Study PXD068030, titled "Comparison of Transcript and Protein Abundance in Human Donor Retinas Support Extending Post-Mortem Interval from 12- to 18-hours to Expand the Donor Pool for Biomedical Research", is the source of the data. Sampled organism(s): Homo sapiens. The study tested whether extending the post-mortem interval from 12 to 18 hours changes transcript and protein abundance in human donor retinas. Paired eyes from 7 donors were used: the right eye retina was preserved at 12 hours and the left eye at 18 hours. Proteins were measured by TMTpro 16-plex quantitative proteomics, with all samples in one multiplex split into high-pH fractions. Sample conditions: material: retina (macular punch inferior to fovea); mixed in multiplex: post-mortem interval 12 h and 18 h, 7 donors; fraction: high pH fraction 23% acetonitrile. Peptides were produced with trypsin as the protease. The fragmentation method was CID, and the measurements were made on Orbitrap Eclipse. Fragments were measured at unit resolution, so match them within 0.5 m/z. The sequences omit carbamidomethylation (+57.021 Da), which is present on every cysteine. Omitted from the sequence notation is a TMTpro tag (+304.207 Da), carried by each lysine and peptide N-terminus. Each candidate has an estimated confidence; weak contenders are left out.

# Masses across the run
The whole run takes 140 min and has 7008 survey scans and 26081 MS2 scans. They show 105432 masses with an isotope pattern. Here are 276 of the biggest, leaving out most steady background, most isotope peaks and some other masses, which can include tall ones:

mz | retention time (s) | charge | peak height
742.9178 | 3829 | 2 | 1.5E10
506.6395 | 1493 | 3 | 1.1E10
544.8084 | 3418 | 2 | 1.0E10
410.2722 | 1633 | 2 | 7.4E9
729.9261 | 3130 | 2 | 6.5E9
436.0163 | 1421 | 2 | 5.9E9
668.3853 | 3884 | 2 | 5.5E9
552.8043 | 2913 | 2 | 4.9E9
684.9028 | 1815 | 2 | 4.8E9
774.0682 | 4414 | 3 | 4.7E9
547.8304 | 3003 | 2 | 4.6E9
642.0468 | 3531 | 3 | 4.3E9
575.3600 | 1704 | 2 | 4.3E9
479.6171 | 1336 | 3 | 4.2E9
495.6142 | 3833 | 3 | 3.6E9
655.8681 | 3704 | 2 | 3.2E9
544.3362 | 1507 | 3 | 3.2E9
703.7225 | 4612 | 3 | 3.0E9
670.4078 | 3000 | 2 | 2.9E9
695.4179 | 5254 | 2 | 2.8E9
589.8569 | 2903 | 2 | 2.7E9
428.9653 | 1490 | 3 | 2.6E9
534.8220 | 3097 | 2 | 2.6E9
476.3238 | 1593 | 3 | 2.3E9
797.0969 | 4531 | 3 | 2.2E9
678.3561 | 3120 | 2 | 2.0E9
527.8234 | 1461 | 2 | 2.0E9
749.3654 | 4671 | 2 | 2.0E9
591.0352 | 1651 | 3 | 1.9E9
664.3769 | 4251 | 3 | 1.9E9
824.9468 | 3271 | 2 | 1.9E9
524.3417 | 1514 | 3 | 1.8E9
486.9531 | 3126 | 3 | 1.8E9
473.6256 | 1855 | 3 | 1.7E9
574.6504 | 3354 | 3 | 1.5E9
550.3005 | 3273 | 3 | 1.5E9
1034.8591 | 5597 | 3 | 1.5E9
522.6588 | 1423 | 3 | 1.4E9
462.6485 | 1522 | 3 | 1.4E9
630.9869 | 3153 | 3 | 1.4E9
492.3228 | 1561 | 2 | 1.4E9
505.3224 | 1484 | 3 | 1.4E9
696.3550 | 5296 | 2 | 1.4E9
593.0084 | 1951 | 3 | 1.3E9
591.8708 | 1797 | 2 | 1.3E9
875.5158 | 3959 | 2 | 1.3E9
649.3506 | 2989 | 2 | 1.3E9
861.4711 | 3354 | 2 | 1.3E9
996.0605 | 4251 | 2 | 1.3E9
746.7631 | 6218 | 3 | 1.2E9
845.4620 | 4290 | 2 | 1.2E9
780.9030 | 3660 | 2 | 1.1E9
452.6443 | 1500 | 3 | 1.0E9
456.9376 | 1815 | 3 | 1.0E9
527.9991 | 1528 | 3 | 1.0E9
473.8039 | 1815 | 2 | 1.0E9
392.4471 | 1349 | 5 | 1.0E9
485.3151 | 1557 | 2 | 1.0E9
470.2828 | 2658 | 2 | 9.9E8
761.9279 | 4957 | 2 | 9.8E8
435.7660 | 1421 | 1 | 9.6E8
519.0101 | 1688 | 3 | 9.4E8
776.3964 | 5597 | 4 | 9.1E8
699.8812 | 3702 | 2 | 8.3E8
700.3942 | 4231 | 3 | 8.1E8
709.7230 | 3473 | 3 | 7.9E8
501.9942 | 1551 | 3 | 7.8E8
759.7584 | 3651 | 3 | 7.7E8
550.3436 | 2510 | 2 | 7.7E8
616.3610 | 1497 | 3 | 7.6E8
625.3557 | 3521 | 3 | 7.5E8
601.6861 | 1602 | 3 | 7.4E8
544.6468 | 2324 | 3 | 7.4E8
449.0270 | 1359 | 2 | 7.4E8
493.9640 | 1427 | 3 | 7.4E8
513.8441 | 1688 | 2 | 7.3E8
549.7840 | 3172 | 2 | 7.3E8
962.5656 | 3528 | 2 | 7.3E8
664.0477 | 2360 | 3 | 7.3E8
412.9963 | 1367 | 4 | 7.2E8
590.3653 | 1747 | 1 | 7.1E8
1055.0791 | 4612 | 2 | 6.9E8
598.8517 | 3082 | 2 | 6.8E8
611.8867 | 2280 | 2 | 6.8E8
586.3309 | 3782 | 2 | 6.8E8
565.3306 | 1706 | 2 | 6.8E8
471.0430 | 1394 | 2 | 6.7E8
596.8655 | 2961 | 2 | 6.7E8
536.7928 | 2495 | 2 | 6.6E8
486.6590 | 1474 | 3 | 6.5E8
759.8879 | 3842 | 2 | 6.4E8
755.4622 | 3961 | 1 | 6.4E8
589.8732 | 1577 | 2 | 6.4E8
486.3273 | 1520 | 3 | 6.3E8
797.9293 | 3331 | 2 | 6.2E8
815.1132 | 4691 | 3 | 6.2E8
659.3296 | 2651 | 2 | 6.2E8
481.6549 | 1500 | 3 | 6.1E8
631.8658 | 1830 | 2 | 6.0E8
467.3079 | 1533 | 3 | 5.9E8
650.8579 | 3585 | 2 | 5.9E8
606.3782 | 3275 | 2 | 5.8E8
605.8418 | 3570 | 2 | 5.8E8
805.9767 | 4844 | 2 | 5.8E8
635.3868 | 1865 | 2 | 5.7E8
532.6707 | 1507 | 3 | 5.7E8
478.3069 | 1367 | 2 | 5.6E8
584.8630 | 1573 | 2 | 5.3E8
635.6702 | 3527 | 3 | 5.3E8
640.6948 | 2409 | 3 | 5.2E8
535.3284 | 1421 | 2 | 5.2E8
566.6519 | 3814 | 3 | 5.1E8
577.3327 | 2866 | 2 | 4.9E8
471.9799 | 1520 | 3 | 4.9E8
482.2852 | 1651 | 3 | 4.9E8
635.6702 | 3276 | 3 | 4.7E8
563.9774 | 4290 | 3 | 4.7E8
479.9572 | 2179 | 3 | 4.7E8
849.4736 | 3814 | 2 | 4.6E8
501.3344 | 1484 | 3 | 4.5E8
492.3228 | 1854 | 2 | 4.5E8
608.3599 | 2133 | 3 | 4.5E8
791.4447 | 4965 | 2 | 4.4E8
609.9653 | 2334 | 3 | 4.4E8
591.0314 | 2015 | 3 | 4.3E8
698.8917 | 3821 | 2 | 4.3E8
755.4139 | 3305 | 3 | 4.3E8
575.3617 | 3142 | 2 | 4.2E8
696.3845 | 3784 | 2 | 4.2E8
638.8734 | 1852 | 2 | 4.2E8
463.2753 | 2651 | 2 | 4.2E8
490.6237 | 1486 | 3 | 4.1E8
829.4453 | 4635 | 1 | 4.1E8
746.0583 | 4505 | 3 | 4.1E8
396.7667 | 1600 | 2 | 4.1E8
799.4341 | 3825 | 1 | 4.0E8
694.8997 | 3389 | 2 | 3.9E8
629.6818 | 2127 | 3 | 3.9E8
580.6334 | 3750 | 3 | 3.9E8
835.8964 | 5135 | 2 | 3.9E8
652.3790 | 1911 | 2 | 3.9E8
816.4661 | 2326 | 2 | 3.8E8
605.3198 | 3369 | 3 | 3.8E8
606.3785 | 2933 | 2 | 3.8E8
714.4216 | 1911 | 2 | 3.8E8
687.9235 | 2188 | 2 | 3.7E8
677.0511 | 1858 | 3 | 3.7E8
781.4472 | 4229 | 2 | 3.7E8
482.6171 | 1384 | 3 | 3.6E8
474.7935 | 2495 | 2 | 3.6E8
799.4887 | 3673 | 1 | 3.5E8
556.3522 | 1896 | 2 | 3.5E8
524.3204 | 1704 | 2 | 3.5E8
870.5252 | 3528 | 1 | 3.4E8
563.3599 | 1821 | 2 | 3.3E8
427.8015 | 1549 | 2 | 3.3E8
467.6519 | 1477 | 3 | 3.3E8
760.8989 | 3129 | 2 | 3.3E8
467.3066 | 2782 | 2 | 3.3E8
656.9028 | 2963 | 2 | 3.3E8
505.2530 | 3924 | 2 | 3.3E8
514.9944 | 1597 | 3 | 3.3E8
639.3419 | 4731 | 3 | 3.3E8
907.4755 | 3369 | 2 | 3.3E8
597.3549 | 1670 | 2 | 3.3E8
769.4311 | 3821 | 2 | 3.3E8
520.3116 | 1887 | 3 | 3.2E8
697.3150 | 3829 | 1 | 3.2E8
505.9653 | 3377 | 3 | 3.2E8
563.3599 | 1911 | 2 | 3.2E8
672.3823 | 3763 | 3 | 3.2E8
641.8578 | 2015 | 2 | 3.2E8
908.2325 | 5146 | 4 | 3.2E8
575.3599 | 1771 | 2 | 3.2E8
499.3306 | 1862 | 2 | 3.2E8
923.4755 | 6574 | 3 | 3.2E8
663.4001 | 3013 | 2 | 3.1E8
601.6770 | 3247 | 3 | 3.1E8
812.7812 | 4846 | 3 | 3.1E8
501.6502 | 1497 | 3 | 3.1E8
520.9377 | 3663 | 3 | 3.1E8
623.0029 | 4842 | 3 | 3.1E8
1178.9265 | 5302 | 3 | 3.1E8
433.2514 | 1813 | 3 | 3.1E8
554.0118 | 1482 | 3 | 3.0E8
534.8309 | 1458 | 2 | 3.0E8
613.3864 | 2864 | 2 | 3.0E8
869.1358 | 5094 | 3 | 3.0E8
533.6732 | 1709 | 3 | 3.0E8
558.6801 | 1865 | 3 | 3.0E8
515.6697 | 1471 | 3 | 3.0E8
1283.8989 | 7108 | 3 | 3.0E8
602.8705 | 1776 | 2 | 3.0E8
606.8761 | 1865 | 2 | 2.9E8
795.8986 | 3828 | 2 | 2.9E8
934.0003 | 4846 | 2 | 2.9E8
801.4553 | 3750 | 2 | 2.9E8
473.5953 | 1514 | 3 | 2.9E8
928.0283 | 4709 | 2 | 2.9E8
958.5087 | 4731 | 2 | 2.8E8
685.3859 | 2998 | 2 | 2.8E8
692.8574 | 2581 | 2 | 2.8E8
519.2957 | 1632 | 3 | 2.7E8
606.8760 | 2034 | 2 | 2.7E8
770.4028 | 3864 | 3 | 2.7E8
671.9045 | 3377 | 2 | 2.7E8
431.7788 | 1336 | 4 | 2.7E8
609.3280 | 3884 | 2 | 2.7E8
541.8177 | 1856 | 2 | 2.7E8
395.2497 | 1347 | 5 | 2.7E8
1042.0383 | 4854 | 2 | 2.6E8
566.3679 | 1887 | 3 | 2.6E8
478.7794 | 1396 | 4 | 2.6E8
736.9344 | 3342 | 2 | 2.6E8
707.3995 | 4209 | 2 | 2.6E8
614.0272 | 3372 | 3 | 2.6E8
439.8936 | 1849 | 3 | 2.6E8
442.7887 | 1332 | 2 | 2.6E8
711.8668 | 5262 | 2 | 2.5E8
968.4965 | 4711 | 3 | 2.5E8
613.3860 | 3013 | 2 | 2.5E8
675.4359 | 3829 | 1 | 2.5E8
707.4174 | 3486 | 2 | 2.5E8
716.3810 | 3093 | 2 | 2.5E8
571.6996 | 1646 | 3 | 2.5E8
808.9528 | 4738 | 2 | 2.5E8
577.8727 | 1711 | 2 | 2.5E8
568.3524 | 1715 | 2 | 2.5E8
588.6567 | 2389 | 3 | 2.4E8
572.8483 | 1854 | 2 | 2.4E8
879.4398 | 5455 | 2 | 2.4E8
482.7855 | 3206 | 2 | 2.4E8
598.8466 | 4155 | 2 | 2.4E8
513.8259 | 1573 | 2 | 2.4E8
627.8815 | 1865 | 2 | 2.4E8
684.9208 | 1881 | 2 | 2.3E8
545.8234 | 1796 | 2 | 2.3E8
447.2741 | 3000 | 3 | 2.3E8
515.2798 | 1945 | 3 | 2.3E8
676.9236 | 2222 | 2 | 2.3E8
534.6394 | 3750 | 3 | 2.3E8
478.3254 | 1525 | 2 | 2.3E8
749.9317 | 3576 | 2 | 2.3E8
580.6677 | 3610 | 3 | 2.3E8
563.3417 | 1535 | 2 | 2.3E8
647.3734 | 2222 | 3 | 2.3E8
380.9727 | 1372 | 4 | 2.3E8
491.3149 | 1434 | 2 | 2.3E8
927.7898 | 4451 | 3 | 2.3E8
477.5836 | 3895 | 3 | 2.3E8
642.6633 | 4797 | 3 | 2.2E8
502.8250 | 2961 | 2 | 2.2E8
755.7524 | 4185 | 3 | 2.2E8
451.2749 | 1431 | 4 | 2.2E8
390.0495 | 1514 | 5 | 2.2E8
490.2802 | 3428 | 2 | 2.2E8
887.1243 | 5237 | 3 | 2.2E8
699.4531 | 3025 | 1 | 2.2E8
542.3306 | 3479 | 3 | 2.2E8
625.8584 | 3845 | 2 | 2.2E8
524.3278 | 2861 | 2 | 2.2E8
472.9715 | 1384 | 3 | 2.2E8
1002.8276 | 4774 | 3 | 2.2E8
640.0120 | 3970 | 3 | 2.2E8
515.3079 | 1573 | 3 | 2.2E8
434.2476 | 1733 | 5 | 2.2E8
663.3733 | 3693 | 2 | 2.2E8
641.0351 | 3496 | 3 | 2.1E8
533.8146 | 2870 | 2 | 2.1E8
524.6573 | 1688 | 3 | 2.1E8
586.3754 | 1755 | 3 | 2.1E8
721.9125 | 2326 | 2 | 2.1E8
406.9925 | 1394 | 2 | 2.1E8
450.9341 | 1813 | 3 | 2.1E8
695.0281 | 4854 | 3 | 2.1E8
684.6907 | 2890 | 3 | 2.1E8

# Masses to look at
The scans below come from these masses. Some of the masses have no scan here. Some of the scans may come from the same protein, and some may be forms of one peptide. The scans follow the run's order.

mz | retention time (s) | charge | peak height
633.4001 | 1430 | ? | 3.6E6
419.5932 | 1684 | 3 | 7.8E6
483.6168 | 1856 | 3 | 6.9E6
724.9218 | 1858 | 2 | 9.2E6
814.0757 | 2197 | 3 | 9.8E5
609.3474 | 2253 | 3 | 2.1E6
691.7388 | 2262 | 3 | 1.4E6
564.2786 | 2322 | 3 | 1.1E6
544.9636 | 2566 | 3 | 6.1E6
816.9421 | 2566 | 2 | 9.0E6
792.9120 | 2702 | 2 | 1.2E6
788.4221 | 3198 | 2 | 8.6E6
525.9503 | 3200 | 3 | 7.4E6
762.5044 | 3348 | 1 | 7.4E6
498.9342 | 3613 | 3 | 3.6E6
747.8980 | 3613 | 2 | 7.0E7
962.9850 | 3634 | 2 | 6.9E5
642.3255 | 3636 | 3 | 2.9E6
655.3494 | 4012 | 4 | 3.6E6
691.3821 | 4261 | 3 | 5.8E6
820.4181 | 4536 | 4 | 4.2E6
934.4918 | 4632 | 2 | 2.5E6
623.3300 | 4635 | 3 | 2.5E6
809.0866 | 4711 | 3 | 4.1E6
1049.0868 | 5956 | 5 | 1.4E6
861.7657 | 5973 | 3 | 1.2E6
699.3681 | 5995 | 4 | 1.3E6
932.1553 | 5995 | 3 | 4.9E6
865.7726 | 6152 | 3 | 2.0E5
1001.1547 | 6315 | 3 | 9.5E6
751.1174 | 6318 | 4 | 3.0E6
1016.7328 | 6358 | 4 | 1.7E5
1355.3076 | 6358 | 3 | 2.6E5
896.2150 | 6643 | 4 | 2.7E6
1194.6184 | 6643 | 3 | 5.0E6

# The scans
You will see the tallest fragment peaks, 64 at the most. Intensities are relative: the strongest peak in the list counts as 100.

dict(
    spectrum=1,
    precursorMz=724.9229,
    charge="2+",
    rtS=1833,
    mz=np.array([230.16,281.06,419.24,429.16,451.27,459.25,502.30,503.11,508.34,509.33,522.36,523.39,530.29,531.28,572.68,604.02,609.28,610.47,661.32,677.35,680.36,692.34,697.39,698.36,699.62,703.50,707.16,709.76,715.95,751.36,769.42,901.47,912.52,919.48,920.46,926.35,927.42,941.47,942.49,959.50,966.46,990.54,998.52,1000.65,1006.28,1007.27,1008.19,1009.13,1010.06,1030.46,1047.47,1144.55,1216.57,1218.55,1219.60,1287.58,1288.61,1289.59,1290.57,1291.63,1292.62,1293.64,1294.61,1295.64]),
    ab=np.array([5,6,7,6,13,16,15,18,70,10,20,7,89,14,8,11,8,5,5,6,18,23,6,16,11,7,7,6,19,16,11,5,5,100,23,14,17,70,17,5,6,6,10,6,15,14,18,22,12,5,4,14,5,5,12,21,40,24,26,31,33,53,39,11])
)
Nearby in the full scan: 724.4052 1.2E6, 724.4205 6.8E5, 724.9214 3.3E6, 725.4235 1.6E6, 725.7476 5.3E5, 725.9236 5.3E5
Candidates, best first:
- PGAPAAGDGK | 0.99
Ions assigned: 451.27 y1 | 508.34 y2 | 680.36 y4 | 751.36 y5 | 919.48 y7 | 990.54 y8 | 1047.47 y9 | 459.25 b2 | 530.29 b3 | 698.36 b5 | 769.42 b6 | 941.47 b8 | 998.52 b9 | 901.47 y7-H2O | 1030.46 y9-NH3 | 609.28 b4-H2O | 502.30 a3 | 715.95 p-H2O(2+) | 509.33 y2 isotope | 531.28 b3 isotope | 920.46 y7 isotope | 942.49 b8 isotope

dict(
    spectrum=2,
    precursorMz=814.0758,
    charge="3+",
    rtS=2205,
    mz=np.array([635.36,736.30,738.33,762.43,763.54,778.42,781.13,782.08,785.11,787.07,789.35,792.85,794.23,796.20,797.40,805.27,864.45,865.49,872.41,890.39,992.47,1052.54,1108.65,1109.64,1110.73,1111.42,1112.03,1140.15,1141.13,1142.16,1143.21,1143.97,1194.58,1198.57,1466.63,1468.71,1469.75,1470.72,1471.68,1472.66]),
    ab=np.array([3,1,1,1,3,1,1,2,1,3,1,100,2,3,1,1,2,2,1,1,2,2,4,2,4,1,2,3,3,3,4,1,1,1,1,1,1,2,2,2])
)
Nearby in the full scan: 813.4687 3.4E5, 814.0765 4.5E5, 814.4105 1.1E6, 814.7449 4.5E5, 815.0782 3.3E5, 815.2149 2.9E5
Candidates, best first: unassigned

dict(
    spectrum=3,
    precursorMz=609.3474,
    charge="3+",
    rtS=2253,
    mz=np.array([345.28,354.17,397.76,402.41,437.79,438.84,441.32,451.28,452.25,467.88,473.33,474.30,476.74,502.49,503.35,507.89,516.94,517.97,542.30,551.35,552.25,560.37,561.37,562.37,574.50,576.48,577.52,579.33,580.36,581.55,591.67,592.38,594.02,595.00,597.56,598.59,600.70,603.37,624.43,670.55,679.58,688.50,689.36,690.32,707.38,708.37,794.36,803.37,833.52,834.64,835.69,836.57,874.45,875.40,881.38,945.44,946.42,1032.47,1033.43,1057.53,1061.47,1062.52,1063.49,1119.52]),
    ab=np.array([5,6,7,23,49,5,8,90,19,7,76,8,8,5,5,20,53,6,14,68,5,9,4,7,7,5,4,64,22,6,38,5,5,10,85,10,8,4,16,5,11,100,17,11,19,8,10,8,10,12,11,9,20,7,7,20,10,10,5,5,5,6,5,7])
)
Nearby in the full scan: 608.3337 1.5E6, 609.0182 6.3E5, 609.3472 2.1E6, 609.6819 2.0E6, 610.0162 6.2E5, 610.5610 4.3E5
Candidates, best first:
- GAQELAASSQQK | 0.99
Ions assigned: 451.28 y1 | 579.33 y2 | 707.38 y3 | 354.17 y3(2+) | 794.36 y4 | 397.76 y4(2+) | 881.38 y5 | 441.32 y5(2+) | 476.74 y6(2+) | 803.37 b5 | 402.41 b5(2+) | 874.45 b6 | 437.79 b6(2+) | 945.44 b7 | 473.33 b7(2+) | 1032.47 b8 | 516.94 b8(2+) | 1119.52 b9 | 560.37 b9(2+) | 688.50 b11(2+) | 562.37 y2-NH3 | 507.89 b8-H2O(2+) | 551.35 b9-H2O(2+) | 679.58 b11-H2O(2+) | 624.43 b10(2+) or y9-H2O(2+) | 452.25 y1 isotope | 580.36 y2 isotope | 708.37 y3 isotope | 875.40 b6 isotope | 946.42 b7 isotope | 1033.43 b8 isotope

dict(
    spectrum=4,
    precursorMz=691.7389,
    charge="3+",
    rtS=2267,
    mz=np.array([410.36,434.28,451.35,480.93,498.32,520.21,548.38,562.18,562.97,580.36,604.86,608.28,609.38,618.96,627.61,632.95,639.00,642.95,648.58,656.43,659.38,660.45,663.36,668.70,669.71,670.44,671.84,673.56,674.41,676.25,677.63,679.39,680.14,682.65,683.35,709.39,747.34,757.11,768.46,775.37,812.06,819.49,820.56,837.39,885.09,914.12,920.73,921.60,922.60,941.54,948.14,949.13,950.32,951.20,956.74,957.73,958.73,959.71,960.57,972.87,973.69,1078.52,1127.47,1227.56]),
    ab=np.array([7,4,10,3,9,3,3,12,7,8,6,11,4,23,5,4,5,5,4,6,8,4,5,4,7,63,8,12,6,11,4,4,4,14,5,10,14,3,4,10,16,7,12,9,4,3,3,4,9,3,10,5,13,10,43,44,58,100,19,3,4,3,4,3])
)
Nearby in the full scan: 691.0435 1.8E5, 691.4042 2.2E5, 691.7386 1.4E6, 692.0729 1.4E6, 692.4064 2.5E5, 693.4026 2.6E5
Candidates, best first:
- EKEQLQEEK | 0.99
Ions assigned: 451.35 y1 | 580.36 y2 | 709.39 y3 | 837.39 y4 | 1078.52 y6 | 820.56 y8(2+) | 498.32 b3(2+) | 562.18 b4(2+) | 618.96 b5(2+) | 747.34 b7(2+) | 812.06 b8(2+)

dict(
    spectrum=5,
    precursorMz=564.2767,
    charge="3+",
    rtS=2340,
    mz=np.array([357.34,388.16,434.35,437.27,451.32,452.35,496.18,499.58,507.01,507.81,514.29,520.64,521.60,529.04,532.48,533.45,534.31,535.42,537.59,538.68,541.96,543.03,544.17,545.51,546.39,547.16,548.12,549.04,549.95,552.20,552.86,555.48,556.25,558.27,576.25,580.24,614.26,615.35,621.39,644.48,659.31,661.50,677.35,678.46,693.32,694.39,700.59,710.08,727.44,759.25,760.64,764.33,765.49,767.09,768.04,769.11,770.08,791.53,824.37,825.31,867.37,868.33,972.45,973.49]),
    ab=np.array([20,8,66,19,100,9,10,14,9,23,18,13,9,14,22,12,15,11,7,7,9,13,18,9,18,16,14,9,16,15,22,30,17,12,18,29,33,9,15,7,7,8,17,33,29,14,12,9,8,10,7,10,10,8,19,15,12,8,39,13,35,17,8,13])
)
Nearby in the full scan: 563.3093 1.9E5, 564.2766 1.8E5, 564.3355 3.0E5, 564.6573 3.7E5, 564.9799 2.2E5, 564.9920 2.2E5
Candidates, best first:
- CDIMPGHGAICR | 0.99
Ions assigned: 576.25 y5 | 357.34 y6(2+) | 867.37 y8 | 434.35 y8(2+) | 614.26 y11(2+) | 580.24 b2 | 693.32 b3 | 824.37 b4 | 437.27 a1 | 552.20 a2 | 694.39 b3 isotope | 825.31 b4 isotope | 868.33 y8 isotope

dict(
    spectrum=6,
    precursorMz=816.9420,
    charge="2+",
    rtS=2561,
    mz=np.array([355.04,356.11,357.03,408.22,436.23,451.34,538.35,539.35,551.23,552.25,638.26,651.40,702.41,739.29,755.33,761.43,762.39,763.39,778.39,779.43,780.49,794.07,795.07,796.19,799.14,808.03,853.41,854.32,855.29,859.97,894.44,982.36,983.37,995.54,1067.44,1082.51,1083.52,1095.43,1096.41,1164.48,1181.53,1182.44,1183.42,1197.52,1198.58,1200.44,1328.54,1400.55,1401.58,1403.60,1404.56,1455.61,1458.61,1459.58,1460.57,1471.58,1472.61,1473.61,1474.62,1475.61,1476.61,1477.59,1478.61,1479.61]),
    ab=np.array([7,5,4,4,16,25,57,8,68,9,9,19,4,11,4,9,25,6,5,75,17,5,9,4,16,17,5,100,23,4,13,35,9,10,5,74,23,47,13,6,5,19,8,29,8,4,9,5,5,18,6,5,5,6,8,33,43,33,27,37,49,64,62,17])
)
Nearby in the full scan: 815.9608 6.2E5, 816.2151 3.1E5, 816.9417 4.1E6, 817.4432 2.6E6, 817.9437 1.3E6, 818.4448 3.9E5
Candidates, best first:
- MDSTDQISK | 0.99
Ions assigned: 451.34 y1 | 538.35 y2 | 651.40 y3 | 779.43 y4 | 894.44 y5 | 995.54 y6 | 1082.51 y7 | 1197.52 y8 | 436.23 b1 | 551.23 b2 | 638.26 b3 | 739.29 b4 | 854.32 b5 | 982.36 b6 | 1095.43 b7 | 1182.44 b8 | 761.43 y4-H2O | 762.39 y4-NH3 | 1164.48 b8-H2O | 408.22 a1 | 1067.44 a7 | 808.03 p-H2O(2+) | 539.35 y2 isotope | 552.25 b2 isotope | 763.39 y4-NH3 isotope | 780.49 y4 isotope | 855.29 b5 isotope | 983.37 b6 isotope | 1083.52 y7 isotope | 1096.41 b7 isotope | 1183.42 b8 isotope | 1198.58 y8 isotope

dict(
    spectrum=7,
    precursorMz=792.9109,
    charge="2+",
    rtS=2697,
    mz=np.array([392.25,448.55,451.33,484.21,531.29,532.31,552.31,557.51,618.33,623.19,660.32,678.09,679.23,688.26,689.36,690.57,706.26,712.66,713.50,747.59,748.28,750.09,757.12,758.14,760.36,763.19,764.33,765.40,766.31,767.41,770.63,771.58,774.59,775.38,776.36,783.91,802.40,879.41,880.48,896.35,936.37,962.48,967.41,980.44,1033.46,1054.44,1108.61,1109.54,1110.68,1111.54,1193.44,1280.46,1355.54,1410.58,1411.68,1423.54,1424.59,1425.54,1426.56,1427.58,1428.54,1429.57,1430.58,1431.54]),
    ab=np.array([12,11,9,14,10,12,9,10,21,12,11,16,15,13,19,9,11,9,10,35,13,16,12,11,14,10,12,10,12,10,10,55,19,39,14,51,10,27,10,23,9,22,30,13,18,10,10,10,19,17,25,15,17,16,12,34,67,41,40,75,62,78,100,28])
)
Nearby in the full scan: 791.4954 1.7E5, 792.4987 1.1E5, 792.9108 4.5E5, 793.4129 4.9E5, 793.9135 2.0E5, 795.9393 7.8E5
Candidates, best first:
- SCACLASGSVLR | 0.99
Ions assigned: 531.29 y5 | 618.33 y6 | 689.36 y7 | 802.40 y8 | 962.48 y9 | 1033.46 y10 | 1193.44 y11 | 392.25 b1 | 552.31 b2 | 623.19 b3 | 896.35 b5 | 967.41 b6 | 1054.44 b7 | 1410.58 b11 | 783.91 p-H2O(2+) | 1411.68 b11 isotope

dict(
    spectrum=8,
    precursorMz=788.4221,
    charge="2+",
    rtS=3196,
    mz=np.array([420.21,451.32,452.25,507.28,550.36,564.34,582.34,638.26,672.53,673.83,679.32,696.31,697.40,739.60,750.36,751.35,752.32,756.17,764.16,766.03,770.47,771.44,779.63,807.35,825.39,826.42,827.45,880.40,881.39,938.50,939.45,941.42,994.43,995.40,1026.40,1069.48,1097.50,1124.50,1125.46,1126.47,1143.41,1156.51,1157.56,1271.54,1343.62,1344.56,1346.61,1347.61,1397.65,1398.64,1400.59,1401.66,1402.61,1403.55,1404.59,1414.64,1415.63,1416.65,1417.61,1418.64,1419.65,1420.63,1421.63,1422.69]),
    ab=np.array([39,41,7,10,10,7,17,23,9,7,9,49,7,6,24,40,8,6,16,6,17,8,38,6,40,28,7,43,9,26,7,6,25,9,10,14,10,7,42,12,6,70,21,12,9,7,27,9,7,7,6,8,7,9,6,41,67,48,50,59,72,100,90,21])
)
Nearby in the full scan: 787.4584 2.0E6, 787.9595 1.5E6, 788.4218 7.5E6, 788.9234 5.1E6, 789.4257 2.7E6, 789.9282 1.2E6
Candidates, best first:
- DSMIENMK | 0.99
Ions assigned: 451.32 y1 | 582.34 y2 | 696.31 y3 | 825.39 y4 | 938.50 y5 | 1069.48 y6 | 1156.51 y7 | 420.21 b1 | 507.28 b2 | 638.26 b3 | 751.35 b4 | 880.40 b5 | 994.43 b6 | 1125.46 b7 | 564.34 y2-H2O | 679.32 y3-NH3 | 807.35 y4-H2O | 1097.50 a7 | 779.63 p-H2O(2+) | 452.25 y1 isotope | 697.40 y3 isotope | 752.32 b4 isotope | 881.39 b5 isotope | 939.45 y5 isotope | 995.40 b6 isotope | 1126.47 b7 isotope | 1157.56 y7 isotope

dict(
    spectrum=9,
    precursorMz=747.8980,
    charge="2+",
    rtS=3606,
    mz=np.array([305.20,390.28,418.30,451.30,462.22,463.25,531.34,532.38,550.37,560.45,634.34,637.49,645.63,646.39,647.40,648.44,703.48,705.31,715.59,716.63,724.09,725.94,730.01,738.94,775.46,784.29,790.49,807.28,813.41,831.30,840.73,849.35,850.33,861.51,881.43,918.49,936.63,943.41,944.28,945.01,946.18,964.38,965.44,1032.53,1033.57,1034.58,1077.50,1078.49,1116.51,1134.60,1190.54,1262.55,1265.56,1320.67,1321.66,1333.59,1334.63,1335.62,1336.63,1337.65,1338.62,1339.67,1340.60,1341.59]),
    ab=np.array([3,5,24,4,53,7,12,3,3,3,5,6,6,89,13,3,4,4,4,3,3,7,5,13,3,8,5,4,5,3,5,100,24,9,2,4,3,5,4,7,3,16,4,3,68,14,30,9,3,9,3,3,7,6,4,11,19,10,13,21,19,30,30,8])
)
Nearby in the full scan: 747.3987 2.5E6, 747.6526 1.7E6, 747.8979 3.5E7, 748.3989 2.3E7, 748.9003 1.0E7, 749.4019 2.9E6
Candidates, best first:
- LLN(deam)GSAGDTWR | 0.99
Ions assigned: 462.22 y3 | 634.34 y5 | 705.31 y6 | 849.35 y8 | 964.38 y9 | 1077.50 y10 | 418.30 b1 | 531.34 b2 | 646.39 b3 | 703.48 b4 | 790.49 b5 | 861.51 b6 | 918.49 b7 | 1033.57 b8 | 1134.60 b9 | 1320.67 b10 | 831.30 y8-H2O | 1116.51 b9-H2O | 390.28 a1 | 738.94 p-H2O(2+) | 463.25 y3 isotope | 532.38 b2 isotope | 647.40 b3 isotope | 850.33 y8 isotope | 965.44 y9 isotope | 1034.58 b8 isotope | 1078.49 y10 isotope | 1321.66 b10 isotope

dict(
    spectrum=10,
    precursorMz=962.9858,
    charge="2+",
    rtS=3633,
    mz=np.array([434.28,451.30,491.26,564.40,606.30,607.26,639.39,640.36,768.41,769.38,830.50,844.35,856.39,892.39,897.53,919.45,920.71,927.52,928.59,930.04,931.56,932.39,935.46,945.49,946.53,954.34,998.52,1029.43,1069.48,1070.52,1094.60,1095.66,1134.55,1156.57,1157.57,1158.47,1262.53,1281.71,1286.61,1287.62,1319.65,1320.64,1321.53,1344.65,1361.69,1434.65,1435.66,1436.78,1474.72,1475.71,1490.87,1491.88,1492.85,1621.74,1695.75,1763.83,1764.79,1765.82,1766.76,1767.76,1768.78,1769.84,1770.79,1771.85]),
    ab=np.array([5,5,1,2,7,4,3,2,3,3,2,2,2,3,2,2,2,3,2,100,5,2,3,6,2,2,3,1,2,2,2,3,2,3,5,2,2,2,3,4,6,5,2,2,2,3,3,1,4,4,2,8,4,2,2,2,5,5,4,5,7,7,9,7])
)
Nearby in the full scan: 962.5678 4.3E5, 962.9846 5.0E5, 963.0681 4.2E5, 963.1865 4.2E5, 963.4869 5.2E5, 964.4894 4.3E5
Candidates, best first:
- WDYSATEEGMK | 0.99
Ions assigned: 451.30 y1 | 639.39 y3 | 768.41 y4 | 897.53 y5 | 998.52 y6 | 1069.48 y7 | 1156.57 y8 | 1319.65 y9 | 1434.65 y10 | 491.26 b1 | 606.30 b2 | 769.38 b3 | 856.39 b4 | 927.52 b5 | 1157.57 b7 | 1286.61 b8 | 1474.72 b10 | 434.28 y1-NH3 | 564.40 y2-H2O | 607.26 b2 isotope | 928.59 b5 isotope | 1070.52 y7 isotope | 1158.47 b7 isotope | 1320.64 y9 isotope | 1435.66 y10 isotope | 1475.71 b10 isotope

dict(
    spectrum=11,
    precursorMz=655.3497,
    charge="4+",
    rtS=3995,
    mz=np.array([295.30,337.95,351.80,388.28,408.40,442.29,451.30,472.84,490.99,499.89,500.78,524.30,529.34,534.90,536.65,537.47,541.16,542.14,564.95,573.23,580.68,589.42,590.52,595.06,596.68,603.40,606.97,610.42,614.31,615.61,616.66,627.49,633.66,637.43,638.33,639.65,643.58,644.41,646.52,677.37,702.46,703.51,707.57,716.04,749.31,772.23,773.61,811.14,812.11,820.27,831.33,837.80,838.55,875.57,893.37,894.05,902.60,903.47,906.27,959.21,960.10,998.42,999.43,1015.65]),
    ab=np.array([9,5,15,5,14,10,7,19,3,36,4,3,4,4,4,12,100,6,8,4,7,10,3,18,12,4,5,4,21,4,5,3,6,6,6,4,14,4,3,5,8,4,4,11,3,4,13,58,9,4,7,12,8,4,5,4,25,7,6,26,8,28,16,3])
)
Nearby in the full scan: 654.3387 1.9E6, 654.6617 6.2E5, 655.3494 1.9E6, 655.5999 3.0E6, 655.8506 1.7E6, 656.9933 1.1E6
Candidates, best first:
- HFLLEEDKPEEPTAHAF | 0.99
Ions assigned: 643.58 y6 | 451.30 y8(2+) | 998.42 y9 | 499.89 y9(2+) | 716.04 y10(2+) | 773.61 y11(2+) | 837.80 y12(2+) | 902.60 y13(2+) | 959.21 y14(2+) | 1015.65 y15(2+) | 442.29 b1 | 589.42 b2 | 295.30 b2(2+) | 702.46 b3 | 351.80 b3(2+) | 408.40 b4(2+) | 472.84 b5(2+) | 537.47 b6(2+) | 595.06 b7(2+) | 811.14 b8(2+) | 541.16 b8(3+) | 590.52 b2 isotope | 644.41 y6 isotope | 703.51 b3 isotope | 999.43 y9 isotope

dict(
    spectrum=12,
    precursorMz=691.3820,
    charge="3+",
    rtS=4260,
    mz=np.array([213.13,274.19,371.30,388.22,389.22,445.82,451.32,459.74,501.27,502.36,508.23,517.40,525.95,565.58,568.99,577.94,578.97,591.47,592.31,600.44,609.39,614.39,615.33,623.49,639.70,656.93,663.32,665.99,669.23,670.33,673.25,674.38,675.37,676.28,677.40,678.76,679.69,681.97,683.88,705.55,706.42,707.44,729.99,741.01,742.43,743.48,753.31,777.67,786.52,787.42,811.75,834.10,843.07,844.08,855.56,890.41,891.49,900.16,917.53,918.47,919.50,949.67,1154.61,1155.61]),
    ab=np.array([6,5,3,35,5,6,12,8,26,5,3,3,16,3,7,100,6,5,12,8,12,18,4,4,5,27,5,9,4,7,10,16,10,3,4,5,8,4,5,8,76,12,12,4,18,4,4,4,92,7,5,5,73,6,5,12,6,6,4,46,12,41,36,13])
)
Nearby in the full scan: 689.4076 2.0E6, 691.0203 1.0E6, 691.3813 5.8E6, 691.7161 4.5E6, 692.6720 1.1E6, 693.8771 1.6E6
Candidates, best first:
- SSLNPDPDSLQLINVR | 0.99
Ions assigned: 274.19 y2 | 388.22 y3 | 501.27 y4 | 614.39 y5 | 742.43 y6 | 855.56 y7 | 1154.61 y10 | 577.94 y10(2+) | 683.88 y12(2+) | 741.01 y13(2+) | 592.31 b3 | 706.42 b4 | 918.47 b6 | 609.39 b9(2+) | 665.99 b10(2+) | 729.99 b11(2+) | 786.52 b12(2+) | 843.07 b13(2+) | 900.16 b14(2+) | 949.67 b15(2+) | 600.44 b9-H2O(2+) | 656.93 b10-H2O(2+) | 451.32 a2 | 389.22 y3 isotope | 502.36 y4 isotope | 615.33 y5 isotope | 707.44 b4 isotope | 743.48 y6 isotope | 919.50 b6 isotope | 1155.61 y10 isotope

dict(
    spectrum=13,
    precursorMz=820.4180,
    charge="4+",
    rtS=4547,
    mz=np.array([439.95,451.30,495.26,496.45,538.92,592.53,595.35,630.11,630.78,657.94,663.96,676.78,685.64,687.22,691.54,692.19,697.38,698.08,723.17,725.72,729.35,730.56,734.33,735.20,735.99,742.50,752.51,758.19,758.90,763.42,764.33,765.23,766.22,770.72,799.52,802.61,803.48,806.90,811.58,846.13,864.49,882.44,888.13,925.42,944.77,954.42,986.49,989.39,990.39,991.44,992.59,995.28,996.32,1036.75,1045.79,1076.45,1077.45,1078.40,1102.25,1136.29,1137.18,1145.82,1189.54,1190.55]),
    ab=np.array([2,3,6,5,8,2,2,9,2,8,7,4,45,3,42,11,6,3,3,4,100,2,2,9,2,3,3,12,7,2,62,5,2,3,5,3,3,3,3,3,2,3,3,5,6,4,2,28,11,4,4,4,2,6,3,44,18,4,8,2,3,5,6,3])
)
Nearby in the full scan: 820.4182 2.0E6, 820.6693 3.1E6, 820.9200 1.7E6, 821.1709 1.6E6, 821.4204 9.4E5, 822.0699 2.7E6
Candidates, best first:
- AHLDHIPDYTPPLLTTISPEQESDER | 0.99
Ions assigned: 763.42 y6 | 989.39 y8 | 1076.45 y9 | 1189.54 y10 | 630.11 b14(3+) | 735.20 b17(3+) | 764.33 b18(3+) | 657.94 b15-H2O(3+) | 758.19 b18-H2O(3+) | 990.39 y8 isotope | 1077.45 y9 isotope | 1190.55 y10 isotope

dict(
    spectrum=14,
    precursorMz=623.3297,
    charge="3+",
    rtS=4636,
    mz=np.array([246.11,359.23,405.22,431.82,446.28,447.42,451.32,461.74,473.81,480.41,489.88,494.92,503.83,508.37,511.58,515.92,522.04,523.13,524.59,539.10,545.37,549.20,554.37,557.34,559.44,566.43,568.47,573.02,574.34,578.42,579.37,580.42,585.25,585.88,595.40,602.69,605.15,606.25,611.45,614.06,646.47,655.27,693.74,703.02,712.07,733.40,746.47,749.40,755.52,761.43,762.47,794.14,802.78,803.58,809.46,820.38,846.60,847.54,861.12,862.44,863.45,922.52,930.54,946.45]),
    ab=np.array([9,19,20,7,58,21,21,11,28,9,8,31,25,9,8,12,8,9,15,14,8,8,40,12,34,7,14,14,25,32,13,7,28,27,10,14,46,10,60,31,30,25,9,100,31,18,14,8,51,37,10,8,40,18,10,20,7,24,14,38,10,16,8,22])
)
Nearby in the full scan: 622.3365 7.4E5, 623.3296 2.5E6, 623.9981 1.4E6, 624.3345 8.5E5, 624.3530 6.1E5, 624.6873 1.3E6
Candidates, best first:
- AELDSWTDSISLAR | 0.99
Ions assigned: 246.11 y2 | 359.23 y3 | 446.28 y4 | 559.44 y5 | 646.47 y6 | 761.43 y7 | 862.44 y8 | 431.82 y8(2+) | 568.47 y10(2+) | 733.40 b4 | 820.38 b5 | 554.37 b7(2+) | 655.27 b9(2+) | 712.07 b10(2+) | 755.52 b11(2+) | 847.54 b13(2+) | 545.37 b7-H2O(2+) | 703.02 b10-H2O(2+) | 447.42 y4 isotope | 762.47 y7 isotope | 863.45 y8 isotope

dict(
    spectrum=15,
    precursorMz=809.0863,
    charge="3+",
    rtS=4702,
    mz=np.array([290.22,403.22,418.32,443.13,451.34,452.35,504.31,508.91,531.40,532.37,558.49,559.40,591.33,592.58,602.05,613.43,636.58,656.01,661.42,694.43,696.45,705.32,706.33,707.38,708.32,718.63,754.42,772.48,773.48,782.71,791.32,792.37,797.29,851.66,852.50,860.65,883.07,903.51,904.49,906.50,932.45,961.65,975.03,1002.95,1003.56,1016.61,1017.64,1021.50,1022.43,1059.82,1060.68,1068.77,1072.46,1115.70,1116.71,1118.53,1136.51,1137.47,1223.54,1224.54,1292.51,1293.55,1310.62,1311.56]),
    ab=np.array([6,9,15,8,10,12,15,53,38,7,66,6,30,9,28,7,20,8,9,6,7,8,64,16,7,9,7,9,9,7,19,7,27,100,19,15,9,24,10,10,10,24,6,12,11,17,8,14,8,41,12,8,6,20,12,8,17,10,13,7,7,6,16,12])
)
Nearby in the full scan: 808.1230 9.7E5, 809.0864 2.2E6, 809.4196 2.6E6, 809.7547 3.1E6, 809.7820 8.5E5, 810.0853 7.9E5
Candidates, best first:
- ILPGSMIVSSDDTVDSTIDR | 0.99
Ions assigned: 290.22 y2 | 403.22 y3 | 504.31 y4 | 591.33 y5 | 706.33 y6 | 906.50 y8 | 1021.50 y9 | 1136.51 y10 | 1223.54 y11 | 1310.62 y12 | 656.01 y12(2+) | 705.32 y13(2+) | 418.32 b1 | 531.40 b2 | 772.48 b5 | 903.51 b6 | 1016.61 b7 | 508.91 b7(2+) | 1115.70 b8 | 558.49 b8(2+) | 602.05 b9(2+) | 860.65 b14(2+) | 961.65 b16(2+) | 1068.77 b18(2+) | 1118.53 y10-H2O | 1292.51 y12-H2O | 696.45 y13-H2O(2+) | 754.42 b5-H2O | 636.58 b10-H2O(2+) | 851.66 b14-H2O(2+) | 1059.82 b18-H2O(2+) | 532.37 b2 isotope | 707.38 y6 isotope | 904.49 b6 isotope | 1017.64 b7 isotope | 1022.43 y9 isotope | 1116.71 b8 isotope | 1137.47 y10 isotope | 1224.54 y11 isotope | 1311.56 y12 isotope

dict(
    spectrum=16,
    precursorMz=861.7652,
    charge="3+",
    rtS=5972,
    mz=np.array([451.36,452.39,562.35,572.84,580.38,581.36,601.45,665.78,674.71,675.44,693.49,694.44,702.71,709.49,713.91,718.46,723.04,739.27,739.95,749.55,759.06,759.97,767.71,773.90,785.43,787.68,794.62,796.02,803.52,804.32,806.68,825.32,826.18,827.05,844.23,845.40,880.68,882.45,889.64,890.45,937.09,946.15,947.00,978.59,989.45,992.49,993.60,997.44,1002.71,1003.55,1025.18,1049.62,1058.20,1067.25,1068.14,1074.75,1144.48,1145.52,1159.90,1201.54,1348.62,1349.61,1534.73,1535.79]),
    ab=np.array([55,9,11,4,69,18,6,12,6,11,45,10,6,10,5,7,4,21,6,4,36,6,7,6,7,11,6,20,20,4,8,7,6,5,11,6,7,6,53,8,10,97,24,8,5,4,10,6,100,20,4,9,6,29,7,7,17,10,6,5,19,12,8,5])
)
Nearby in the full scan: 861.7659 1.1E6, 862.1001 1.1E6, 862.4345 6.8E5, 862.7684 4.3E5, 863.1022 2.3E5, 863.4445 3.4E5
Candidates, best first:
- DSDMEDFGFSVADGLLEK | 0.99
Ions assigned: 451.36 y1 | 580.38 y2 | 693.49 y3 | 806.68 y4 | 978.59 y6 | 1049.62 y7 | 882.45 b5 | 997.44 b6 | 1144.48 b7 | 1201.54 b8 | 1348.62 b9 | 718.46 b10(2+) | 1534.73 b11 | 803.52 b12(2+) | 889.64 b14(2+) | 946.15 b15(2+) | 1002.71 b16(2+) | 1067.25 b17(2+) | 562.35 y2-H2O | 665.78 b9-H2O(2+) | 709.49 b10-H2O(2+) | 759.06 b11-H2O(2+) | 937.09 b15-H2O(2+) | 993.60 b16-H2O(2+) | 1058.20 b17-H2O(2+) | 452.39 y1 isotope | 581.36 y2 isotope | 694.44 y3 isotope | 1145.52 b7 isotope | 1349.61 b9 isotope | 1535.79 b11 isotope

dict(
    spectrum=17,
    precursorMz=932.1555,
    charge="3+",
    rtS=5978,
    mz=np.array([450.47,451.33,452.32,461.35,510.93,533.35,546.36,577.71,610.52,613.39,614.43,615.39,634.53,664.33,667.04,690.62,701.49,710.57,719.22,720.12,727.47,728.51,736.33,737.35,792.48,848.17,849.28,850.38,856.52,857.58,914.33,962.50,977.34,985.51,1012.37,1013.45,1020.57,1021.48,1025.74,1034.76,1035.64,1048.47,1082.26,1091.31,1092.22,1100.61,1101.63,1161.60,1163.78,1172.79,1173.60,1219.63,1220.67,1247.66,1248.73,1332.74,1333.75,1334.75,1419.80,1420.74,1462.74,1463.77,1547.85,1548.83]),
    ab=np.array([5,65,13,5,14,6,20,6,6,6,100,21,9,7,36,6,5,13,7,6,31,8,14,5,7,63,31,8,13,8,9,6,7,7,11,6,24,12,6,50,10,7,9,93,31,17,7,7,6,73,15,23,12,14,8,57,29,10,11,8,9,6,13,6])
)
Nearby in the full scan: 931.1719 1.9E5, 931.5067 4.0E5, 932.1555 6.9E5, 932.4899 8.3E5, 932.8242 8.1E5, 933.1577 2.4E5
Candidates, best first:
- EVMQEVAQLSQFDEELYK | 0.99
Ions assigned: 451.33 y1 | 614.43 y2 | 727.47 y3 | 856.52 y4 | 985.51 y5 | 1100.61 y6 | 1247.66 y7 | 1462.74 y9 | 533.35 b2 | 664.33 b3 | 792.48 b4 | 1020.57 b6 | 510.93 b6(2+) | 546.36 b7(2+) | 1219.63 b8 | 1332.74 b9 | 667.04 b9(2+) | 1419.80 b10 | 710.57 b10(2+) | 1547.85 b11 | 848.17 b12(2+) | 1034.76 b15(2+) | 1091.31 b16(2+) | 1172.79 b17(2+) | 701.49 b10-H2O(2+) | 1025.74 b15-H2O(2+) | 1082.26 b16-H2O(2+) | 1163.78 b17-H2O(2+) | 452.32 y1 isotope | 615.39 y2 isotope | 728.51 y3 isotope | 857.58 y4 isotope | 1021.48 b6 isotope | 1101.63 y6 isotope | 1220.67 b8 isotope | 1248.73 y7 isotope | 1333.75 b9 isotope | 1420.74 b10 isotope | 1463.77 y9 isotope | 1548.83 b11 isotope

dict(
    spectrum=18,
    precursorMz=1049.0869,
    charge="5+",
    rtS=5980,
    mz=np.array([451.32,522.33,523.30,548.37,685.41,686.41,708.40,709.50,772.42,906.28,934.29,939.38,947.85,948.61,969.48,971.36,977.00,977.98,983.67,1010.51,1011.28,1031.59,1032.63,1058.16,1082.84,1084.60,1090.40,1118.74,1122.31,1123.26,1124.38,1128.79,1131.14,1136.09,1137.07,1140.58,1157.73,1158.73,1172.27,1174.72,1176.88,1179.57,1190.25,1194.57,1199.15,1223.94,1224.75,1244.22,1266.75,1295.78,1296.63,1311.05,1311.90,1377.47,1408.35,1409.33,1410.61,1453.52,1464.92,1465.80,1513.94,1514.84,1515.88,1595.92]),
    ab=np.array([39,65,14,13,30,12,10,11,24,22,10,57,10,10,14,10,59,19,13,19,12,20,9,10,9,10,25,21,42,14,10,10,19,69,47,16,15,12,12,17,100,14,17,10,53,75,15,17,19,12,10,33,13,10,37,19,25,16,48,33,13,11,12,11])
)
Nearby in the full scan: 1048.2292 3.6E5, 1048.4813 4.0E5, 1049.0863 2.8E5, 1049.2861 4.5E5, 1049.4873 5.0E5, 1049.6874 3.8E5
Candidates, best first:
- TCNCETEDYGEKFDENDVITCFANFESDEVELSYAK | 0.90
Ions assigned: 451.32 y1 | 522.33 y2 | 685.41 y3 | 772.42 y4 | 1157.73 y17(2+) | 969.48 b5 | 1122.31 b13(2+) | 1179.57 b14(2+) | 1244.22 b15(2+) | 1408.35 b18(2+) | 1464.92 b19(2+) | 523.30 y2 isotope | 686.41 y3 isotope

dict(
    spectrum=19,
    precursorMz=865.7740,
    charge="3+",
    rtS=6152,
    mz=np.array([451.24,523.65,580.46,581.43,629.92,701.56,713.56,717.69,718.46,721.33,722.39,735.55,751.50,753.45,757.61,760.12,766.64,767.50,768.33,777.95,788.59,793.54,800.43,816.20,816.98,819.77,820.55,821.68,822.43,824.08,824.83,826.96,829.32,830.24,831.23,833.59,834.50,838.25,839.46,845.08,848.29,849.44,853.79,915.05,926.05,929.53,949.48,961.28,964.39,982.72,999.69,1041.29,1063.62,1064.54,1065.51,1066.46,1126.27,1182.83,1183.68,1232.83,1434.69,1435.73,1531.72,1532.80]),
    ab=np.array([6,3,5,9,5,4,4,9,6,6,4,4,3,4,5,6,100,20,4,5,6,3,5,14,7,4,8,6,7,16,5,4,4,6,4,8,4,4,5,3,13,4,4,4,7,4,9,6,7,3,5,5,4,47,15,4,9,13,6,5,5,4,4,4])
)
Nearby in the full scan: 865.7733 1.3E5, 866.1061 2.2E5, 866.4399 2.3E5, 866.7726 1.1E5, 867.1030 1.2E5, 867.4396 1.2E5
Candidates, best first:
- LSSEVEDPPPYLMMDELLGR | 0.90
Ions assigned: 833.59 y7 | 964.39 y8 | 1434.69 y12 | 717.69 y12(2+) | 1531.72 y13 | 766.64 y13(2+) | 824.08 y14(2+) | 721.33 b4 | 820.55 b5 | 949.48 b6 | 1064.54 b7 | 581.43 b8(2+) | 1126.27 b17(2+) | 1182.83 b18(2+) | 816.20 b12(2+) or y7-NH3 | 834.50 y7 isotope | 1065.51 b7 isotope | 1435.73 y12 isotope | 1532.80 y13 isotope

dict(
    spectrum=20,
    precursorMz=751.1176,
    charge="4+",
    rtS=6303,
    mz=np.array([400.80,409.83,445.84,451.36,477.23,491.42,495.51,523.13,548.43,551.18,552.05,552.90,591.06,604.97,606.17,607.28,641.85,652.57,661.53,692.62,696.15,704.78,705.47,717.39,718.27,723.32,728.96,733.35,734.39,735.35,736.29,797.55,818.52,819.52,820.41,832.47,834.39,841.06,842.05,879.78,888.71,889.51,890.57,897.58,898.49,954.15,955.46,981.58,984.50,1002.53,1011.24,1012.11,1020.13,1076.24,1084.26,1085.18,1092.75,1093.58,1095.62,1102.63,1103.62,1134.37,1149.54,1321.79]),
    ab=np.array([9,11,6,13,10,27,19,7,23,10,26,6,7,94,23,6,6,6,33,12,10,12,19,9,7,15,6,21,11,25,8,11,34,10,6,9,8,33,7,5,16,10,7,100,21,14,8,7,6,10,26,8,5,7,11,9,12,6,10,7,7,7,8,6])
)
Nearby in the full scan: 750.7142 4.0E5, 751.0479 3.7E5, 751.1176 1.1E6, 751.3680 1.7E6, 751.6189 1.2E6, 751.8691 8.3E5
Candidates, best first:
- ALDTLYNIISNEEEEEVEENSTR | 0.99
Ions assigned: 477.23 y4 | 735.35 y6 | 834.39 y7 | 797.55 y13(2+) | 841.06 y14(2+) | 897.58 y15(2+) | 954.15 y16(2+) | 1092.75 y18(2+) | 705.47 b4 | 818.52 b5 | 981.58 b6 | 491.42 b6(2+) | 1095.62 b7 | 548.43 b7(2+) | 604.97 b8(2+) | 1321.79 b9 | 661.53 b9(2+) | 955.46 b14(2+) | 1020.13 b15(2+) | 717.39 y6-H2O | 1011.24 y17(2+) or b15-H2O(2+) | 736.29 y6 isotope | 819.52 b5 isotope

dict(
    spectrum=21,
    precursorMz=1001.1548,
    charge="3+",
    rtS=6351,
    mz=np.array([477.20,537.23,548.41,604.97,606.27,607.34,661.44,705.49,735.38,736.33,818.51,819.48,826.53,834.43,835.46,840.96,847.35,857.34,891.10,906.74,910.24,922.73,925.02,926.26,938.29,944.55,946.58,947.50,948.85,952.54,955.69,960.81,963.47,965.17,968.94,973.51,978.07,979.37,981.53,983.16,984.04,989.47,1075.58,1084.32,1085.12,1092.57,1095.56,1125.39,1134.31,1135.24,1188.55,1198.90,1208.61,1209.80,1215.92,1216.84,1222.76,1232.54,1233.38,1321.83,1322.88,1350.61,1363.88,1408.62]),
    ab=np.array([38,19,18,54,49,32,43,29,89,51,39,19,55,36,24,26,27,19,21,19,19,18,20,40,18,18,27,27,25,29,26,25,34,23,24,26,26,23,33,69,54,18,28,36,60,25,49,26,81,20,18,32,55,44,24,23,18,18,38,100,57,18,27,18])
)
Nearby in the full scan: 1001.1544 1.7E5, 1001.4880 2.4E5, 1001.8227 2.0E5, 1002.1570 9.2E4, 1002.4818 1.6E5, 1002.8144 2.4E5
The same neutral mass as scan 20, at another charge. The peaks in common include that scan's b6, b7, b9, b14(2+), y4, y6, y7 and y14(2+).
Candidates, best first:
- ALDTLYNIISNEEEEEVEENSTR | 0.99
Ions assigned: 477.20 y4 | 606.27 y5 | 735.38 y6 | 834.43 y7 | 963.47 y8 | 1350.61 y11 | 840.96 y14(2+) | 705.49 b4 | 818.51 b5 | 981.53 b6 | 1095.56 b7 | 1208.61 b8 | 1321.83 b9 | 826.53 b12(2+) | 891.10 b13(2+) | 955.69 b14(2+) | 1134.31 b17(2+) | 1198.90 b18(2+) | 1363.88 b21(2+) | 946.58 b14-H2O(2+) | 1092.57 y9 or y18(2+) | 736.33 y6 isotope | 819.48 b5 isotope | 835.46 y7 isotope | 1209.80 b8 isotope | 1322.88 b9 isotope

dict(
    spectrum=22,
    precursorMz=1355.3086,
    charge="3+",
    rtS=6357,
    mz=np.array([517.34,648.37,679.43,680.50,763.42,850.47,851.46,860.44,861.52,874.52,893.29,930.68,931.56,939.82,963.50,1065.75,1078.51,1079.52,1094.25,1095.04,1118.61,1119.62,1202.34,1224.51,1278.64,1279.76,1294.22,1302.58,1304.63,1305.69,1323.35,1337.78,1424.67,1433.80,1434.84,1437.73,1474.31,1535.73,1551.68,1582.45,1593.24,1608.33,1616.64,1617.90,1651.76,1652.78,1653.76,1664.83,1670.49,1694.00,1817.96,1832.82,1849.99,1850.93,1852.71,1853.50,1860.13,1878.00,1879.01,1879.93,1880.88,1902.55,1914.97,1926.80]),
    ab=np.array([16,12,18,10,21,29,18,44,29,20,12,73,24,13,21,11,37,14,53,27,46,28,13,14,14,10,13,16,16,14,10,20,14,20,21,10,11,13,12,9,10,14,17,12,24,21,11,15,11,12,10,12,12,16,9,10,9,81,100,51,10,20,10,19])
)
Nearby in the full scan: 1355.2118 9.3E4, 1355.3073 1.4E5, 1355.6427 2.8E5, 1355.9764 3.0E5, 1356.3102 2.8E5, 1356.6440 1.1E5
Candidates, best first:
- IFNPDQVWETETIGESDFGDSNSLDLSDMGVVSR | 0.90
Ions assigned: 517.34 y5 | 648.37 y6 | 763.42 y7 | 850.47 y8 | 963.50 y9 | 1078.51 y10 | 1278.64 y12 | 1651.76 y16 | 1065.75 y20(2+) | 1094.25 y21(2+) | 679.43 b3 | 1118.61 b7 | 1304.63 b8 | 1433.80 b9 | 1878.00 b13 | 1551.68 b25(2+) | 1852.71 b31(2+) | 874.52 b5-NH3 | 1849.99 a13 | 680.50 b3 isotope | 851.46 y8 isotope | 1079.52 y10 isotope | 1119.62 b7 isotope | 1279.76 y12 isotope | 1305.69 b8 isotope | 1434.84 b9 isotope | 1652.78 y16 isotope | 1879.01 b13 isotope

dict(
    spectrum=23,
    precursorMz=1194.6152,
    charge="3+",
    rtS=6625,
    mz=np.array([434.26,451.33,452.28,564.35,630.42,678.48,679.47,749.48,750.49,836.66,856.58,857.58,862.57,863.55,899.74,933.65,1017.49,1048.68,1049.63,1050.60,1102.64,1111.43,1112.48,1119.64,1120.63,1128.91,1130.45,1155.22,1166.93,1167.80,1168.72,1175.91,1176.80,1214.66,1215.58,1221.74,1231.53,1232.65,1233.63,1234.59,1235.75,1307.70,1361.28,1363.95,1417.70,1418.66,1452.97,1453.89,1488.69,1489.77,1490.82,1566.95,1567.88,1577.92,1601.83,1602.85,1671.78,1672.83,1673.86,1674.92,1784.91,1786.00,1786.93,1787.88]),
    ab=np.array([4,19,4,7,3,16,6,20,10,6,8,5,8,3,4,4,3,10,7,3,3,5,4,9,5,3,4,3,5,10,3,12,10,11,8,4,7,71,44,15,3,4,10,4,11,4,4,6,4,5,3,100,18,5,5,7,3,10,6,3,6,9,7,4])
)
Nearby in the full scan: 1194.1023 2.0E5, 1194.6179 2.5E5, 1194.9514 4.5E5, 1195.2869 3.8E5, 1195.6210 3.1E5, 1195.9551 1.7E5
Candidates, best first:
- EPVGDDESVPENVLSFDDLTADALANLK | 0.90
Ions assigned: 451.33 y1 | 564.35 y2 | 678.48 y3 | 749.48 y4 | 862.57 y5 | 933.65 y6 | 1048.68 y7 | 1119.64 y8 | 899.74 y14(2+) | 1175.91 y19(2+) | 630.42 b3 | 1232.65 b9 | 1671.78 b13 | 1784.91 b14 | 1102.64 y8-NH3 | 1214.66 b9-H2O | 452.28 y1 isotope | 679.47 y3 isotope | 750.49 y4 isotope | 863.55 y5 isotope | 1049.63 y7 isotope | 1120.63 y8 isotope | 1215.58 b9-H2O isotope | 1233.63 b9 isotope

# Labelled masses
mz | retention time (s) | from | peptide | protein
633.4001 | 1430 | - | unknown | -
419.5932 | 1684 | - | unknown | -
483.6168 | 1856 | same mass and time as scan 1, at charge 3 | PGAPAAGDGK | HNRNPU
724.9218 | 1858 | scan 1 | PGAPAAGDGK | HNRNPU
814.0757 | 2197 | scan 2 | unknown | -
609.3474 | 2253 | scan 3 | GAQELAASSQQK | CALCOCO1
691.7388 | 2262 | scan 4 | EKEQLQEEK | CALCOCO1
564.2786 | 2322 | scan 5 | CDIMPGHGAICR | IMPG2
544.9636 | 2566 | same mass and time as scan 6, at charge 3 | MDSTDQISK | IMPG2
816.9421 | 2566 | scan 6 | MDSTDQISK | IMPG2
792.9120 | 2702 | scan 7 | SCACLASGSVLR | HDAC6
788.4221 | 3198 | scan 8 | DSMIENMK | USO1
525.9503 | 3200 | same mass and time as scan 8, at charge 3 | DSMIENMK | USO1
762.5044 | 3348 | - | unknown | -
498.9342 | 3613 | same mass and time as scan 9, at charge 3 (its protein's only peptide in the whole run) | LLN(deam)GSAGDTWR | NGFR (rests on one peptide)
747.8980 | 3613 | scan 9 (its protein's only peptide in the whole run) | LLN(deam)GSAGDTWR | NGFR (rests on one peptide)
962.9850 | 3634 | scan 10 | WDYSATEEGMK | DBR1
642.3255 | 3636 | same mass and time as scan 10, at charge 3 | WDYSATEEGMK | DBR1
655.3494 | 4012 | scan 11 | HFLLEEDKPEEPTAHAF | FASN
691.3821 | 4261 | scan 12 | SSLNPDPDSLQLINVR | IMPG2
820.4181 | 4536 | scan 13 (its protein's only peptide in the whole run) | AHLDHIPDYTPPLLTTISPEQESDER | CLASRP (rests on one peptide)
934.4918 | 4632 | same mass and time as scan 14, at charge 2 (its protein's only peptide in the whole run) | AELDSWTDSISLAR | SPTBN5 (rests on one peptide)
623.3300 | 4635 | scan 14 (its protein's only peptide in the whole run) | AELDSWTDSISLAR | SPTBN5 (rests on one peptide)
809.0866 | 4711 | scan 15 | ILPGSMIVSSDDTVDSTIDR | DBR1
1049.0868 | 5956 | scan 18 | TCNCETEDYGEKFDENDVITCFANFESDEVELSYAK | HNRNPU
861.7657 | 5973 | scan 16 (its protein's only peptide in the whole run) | DSDMEDFGFSVADGLLEK | GRIP1 (rests on one peptide)
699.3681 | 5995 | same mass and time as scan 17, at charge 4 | EVMQEVAQLSQFDEELYK | SARS1
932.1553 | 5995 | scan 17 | EVMQEVAQLSQFDEELYK | SARS1
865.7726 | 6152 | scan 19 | LSSEVEDPPPYLMMDELLGR | CDK5RAP1
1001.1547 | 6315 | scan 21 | ALDTLYNIISNEEEEEVEENSTR | USO1
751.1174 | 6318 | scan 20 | ALDTLYNIISNEEEEEVEENSTR | USO1
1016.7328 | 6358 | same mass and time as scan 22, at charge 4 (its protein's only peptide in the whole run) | IFNPDQVWETETIGESDFGDSNSLDLSDMGVVSR | ADCYAP1R1 (rests on one peptide)
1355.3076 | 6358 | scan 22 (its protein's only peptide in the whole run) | IFNPDQVWETETIGESDFGDSNSLDLSDMGVVSR | ADCYAP1R1 (rests on one peptide)
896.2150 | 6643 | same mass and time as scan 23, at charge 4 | EPVGDDESVPENVLSFDDLTADALANLK | SARS1
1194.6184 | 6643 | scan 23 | EPVGDDESVPENVLSFDDLTADALANLK | SARS1

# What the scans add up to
- Scans 1 and 18: 2 peptides of Heterogeneous nuclear ribonucleoprotein U (HNRNPU, Q00839). These scans cover residues 225-234 and 388-423 of its 825 residues.
- Scans 3 and 4: 2 peptides of Calcium-binding and coiled-coil domain-containing protein 1 (CALCOCO1, Q9P1Z2). These scans cover residues 347-358 and 485-493 of its 691 residues.
- Scans 5, 6 and 12: 3 peptides of Interphotoreceptor matrix proteoglycan 2 (IMPG2, Q9BZV3). These scans cover residues 371-386, 655-663 and 1067-1078 of its 1241 residues.
- Scans 8, 20 and 21: 2 peptides of General vesicular transport factor p115 (USO1, O60763). These scans cover residues 82-104 and 757-764 of its 962 residues.
- Scans 10 and 15: 2 peptides of Lariat debranching enzyme (DBR1, Q9UK59). These scans cover residues 315-325 and 470-489 of its 544 residues.
- Scans 17 and 23: 2 peptides of Serine--tRNA ligase, cytoplasmic (SARS1, P49591). These scans cover residues 72-99 and 232-249 of its 514 residues.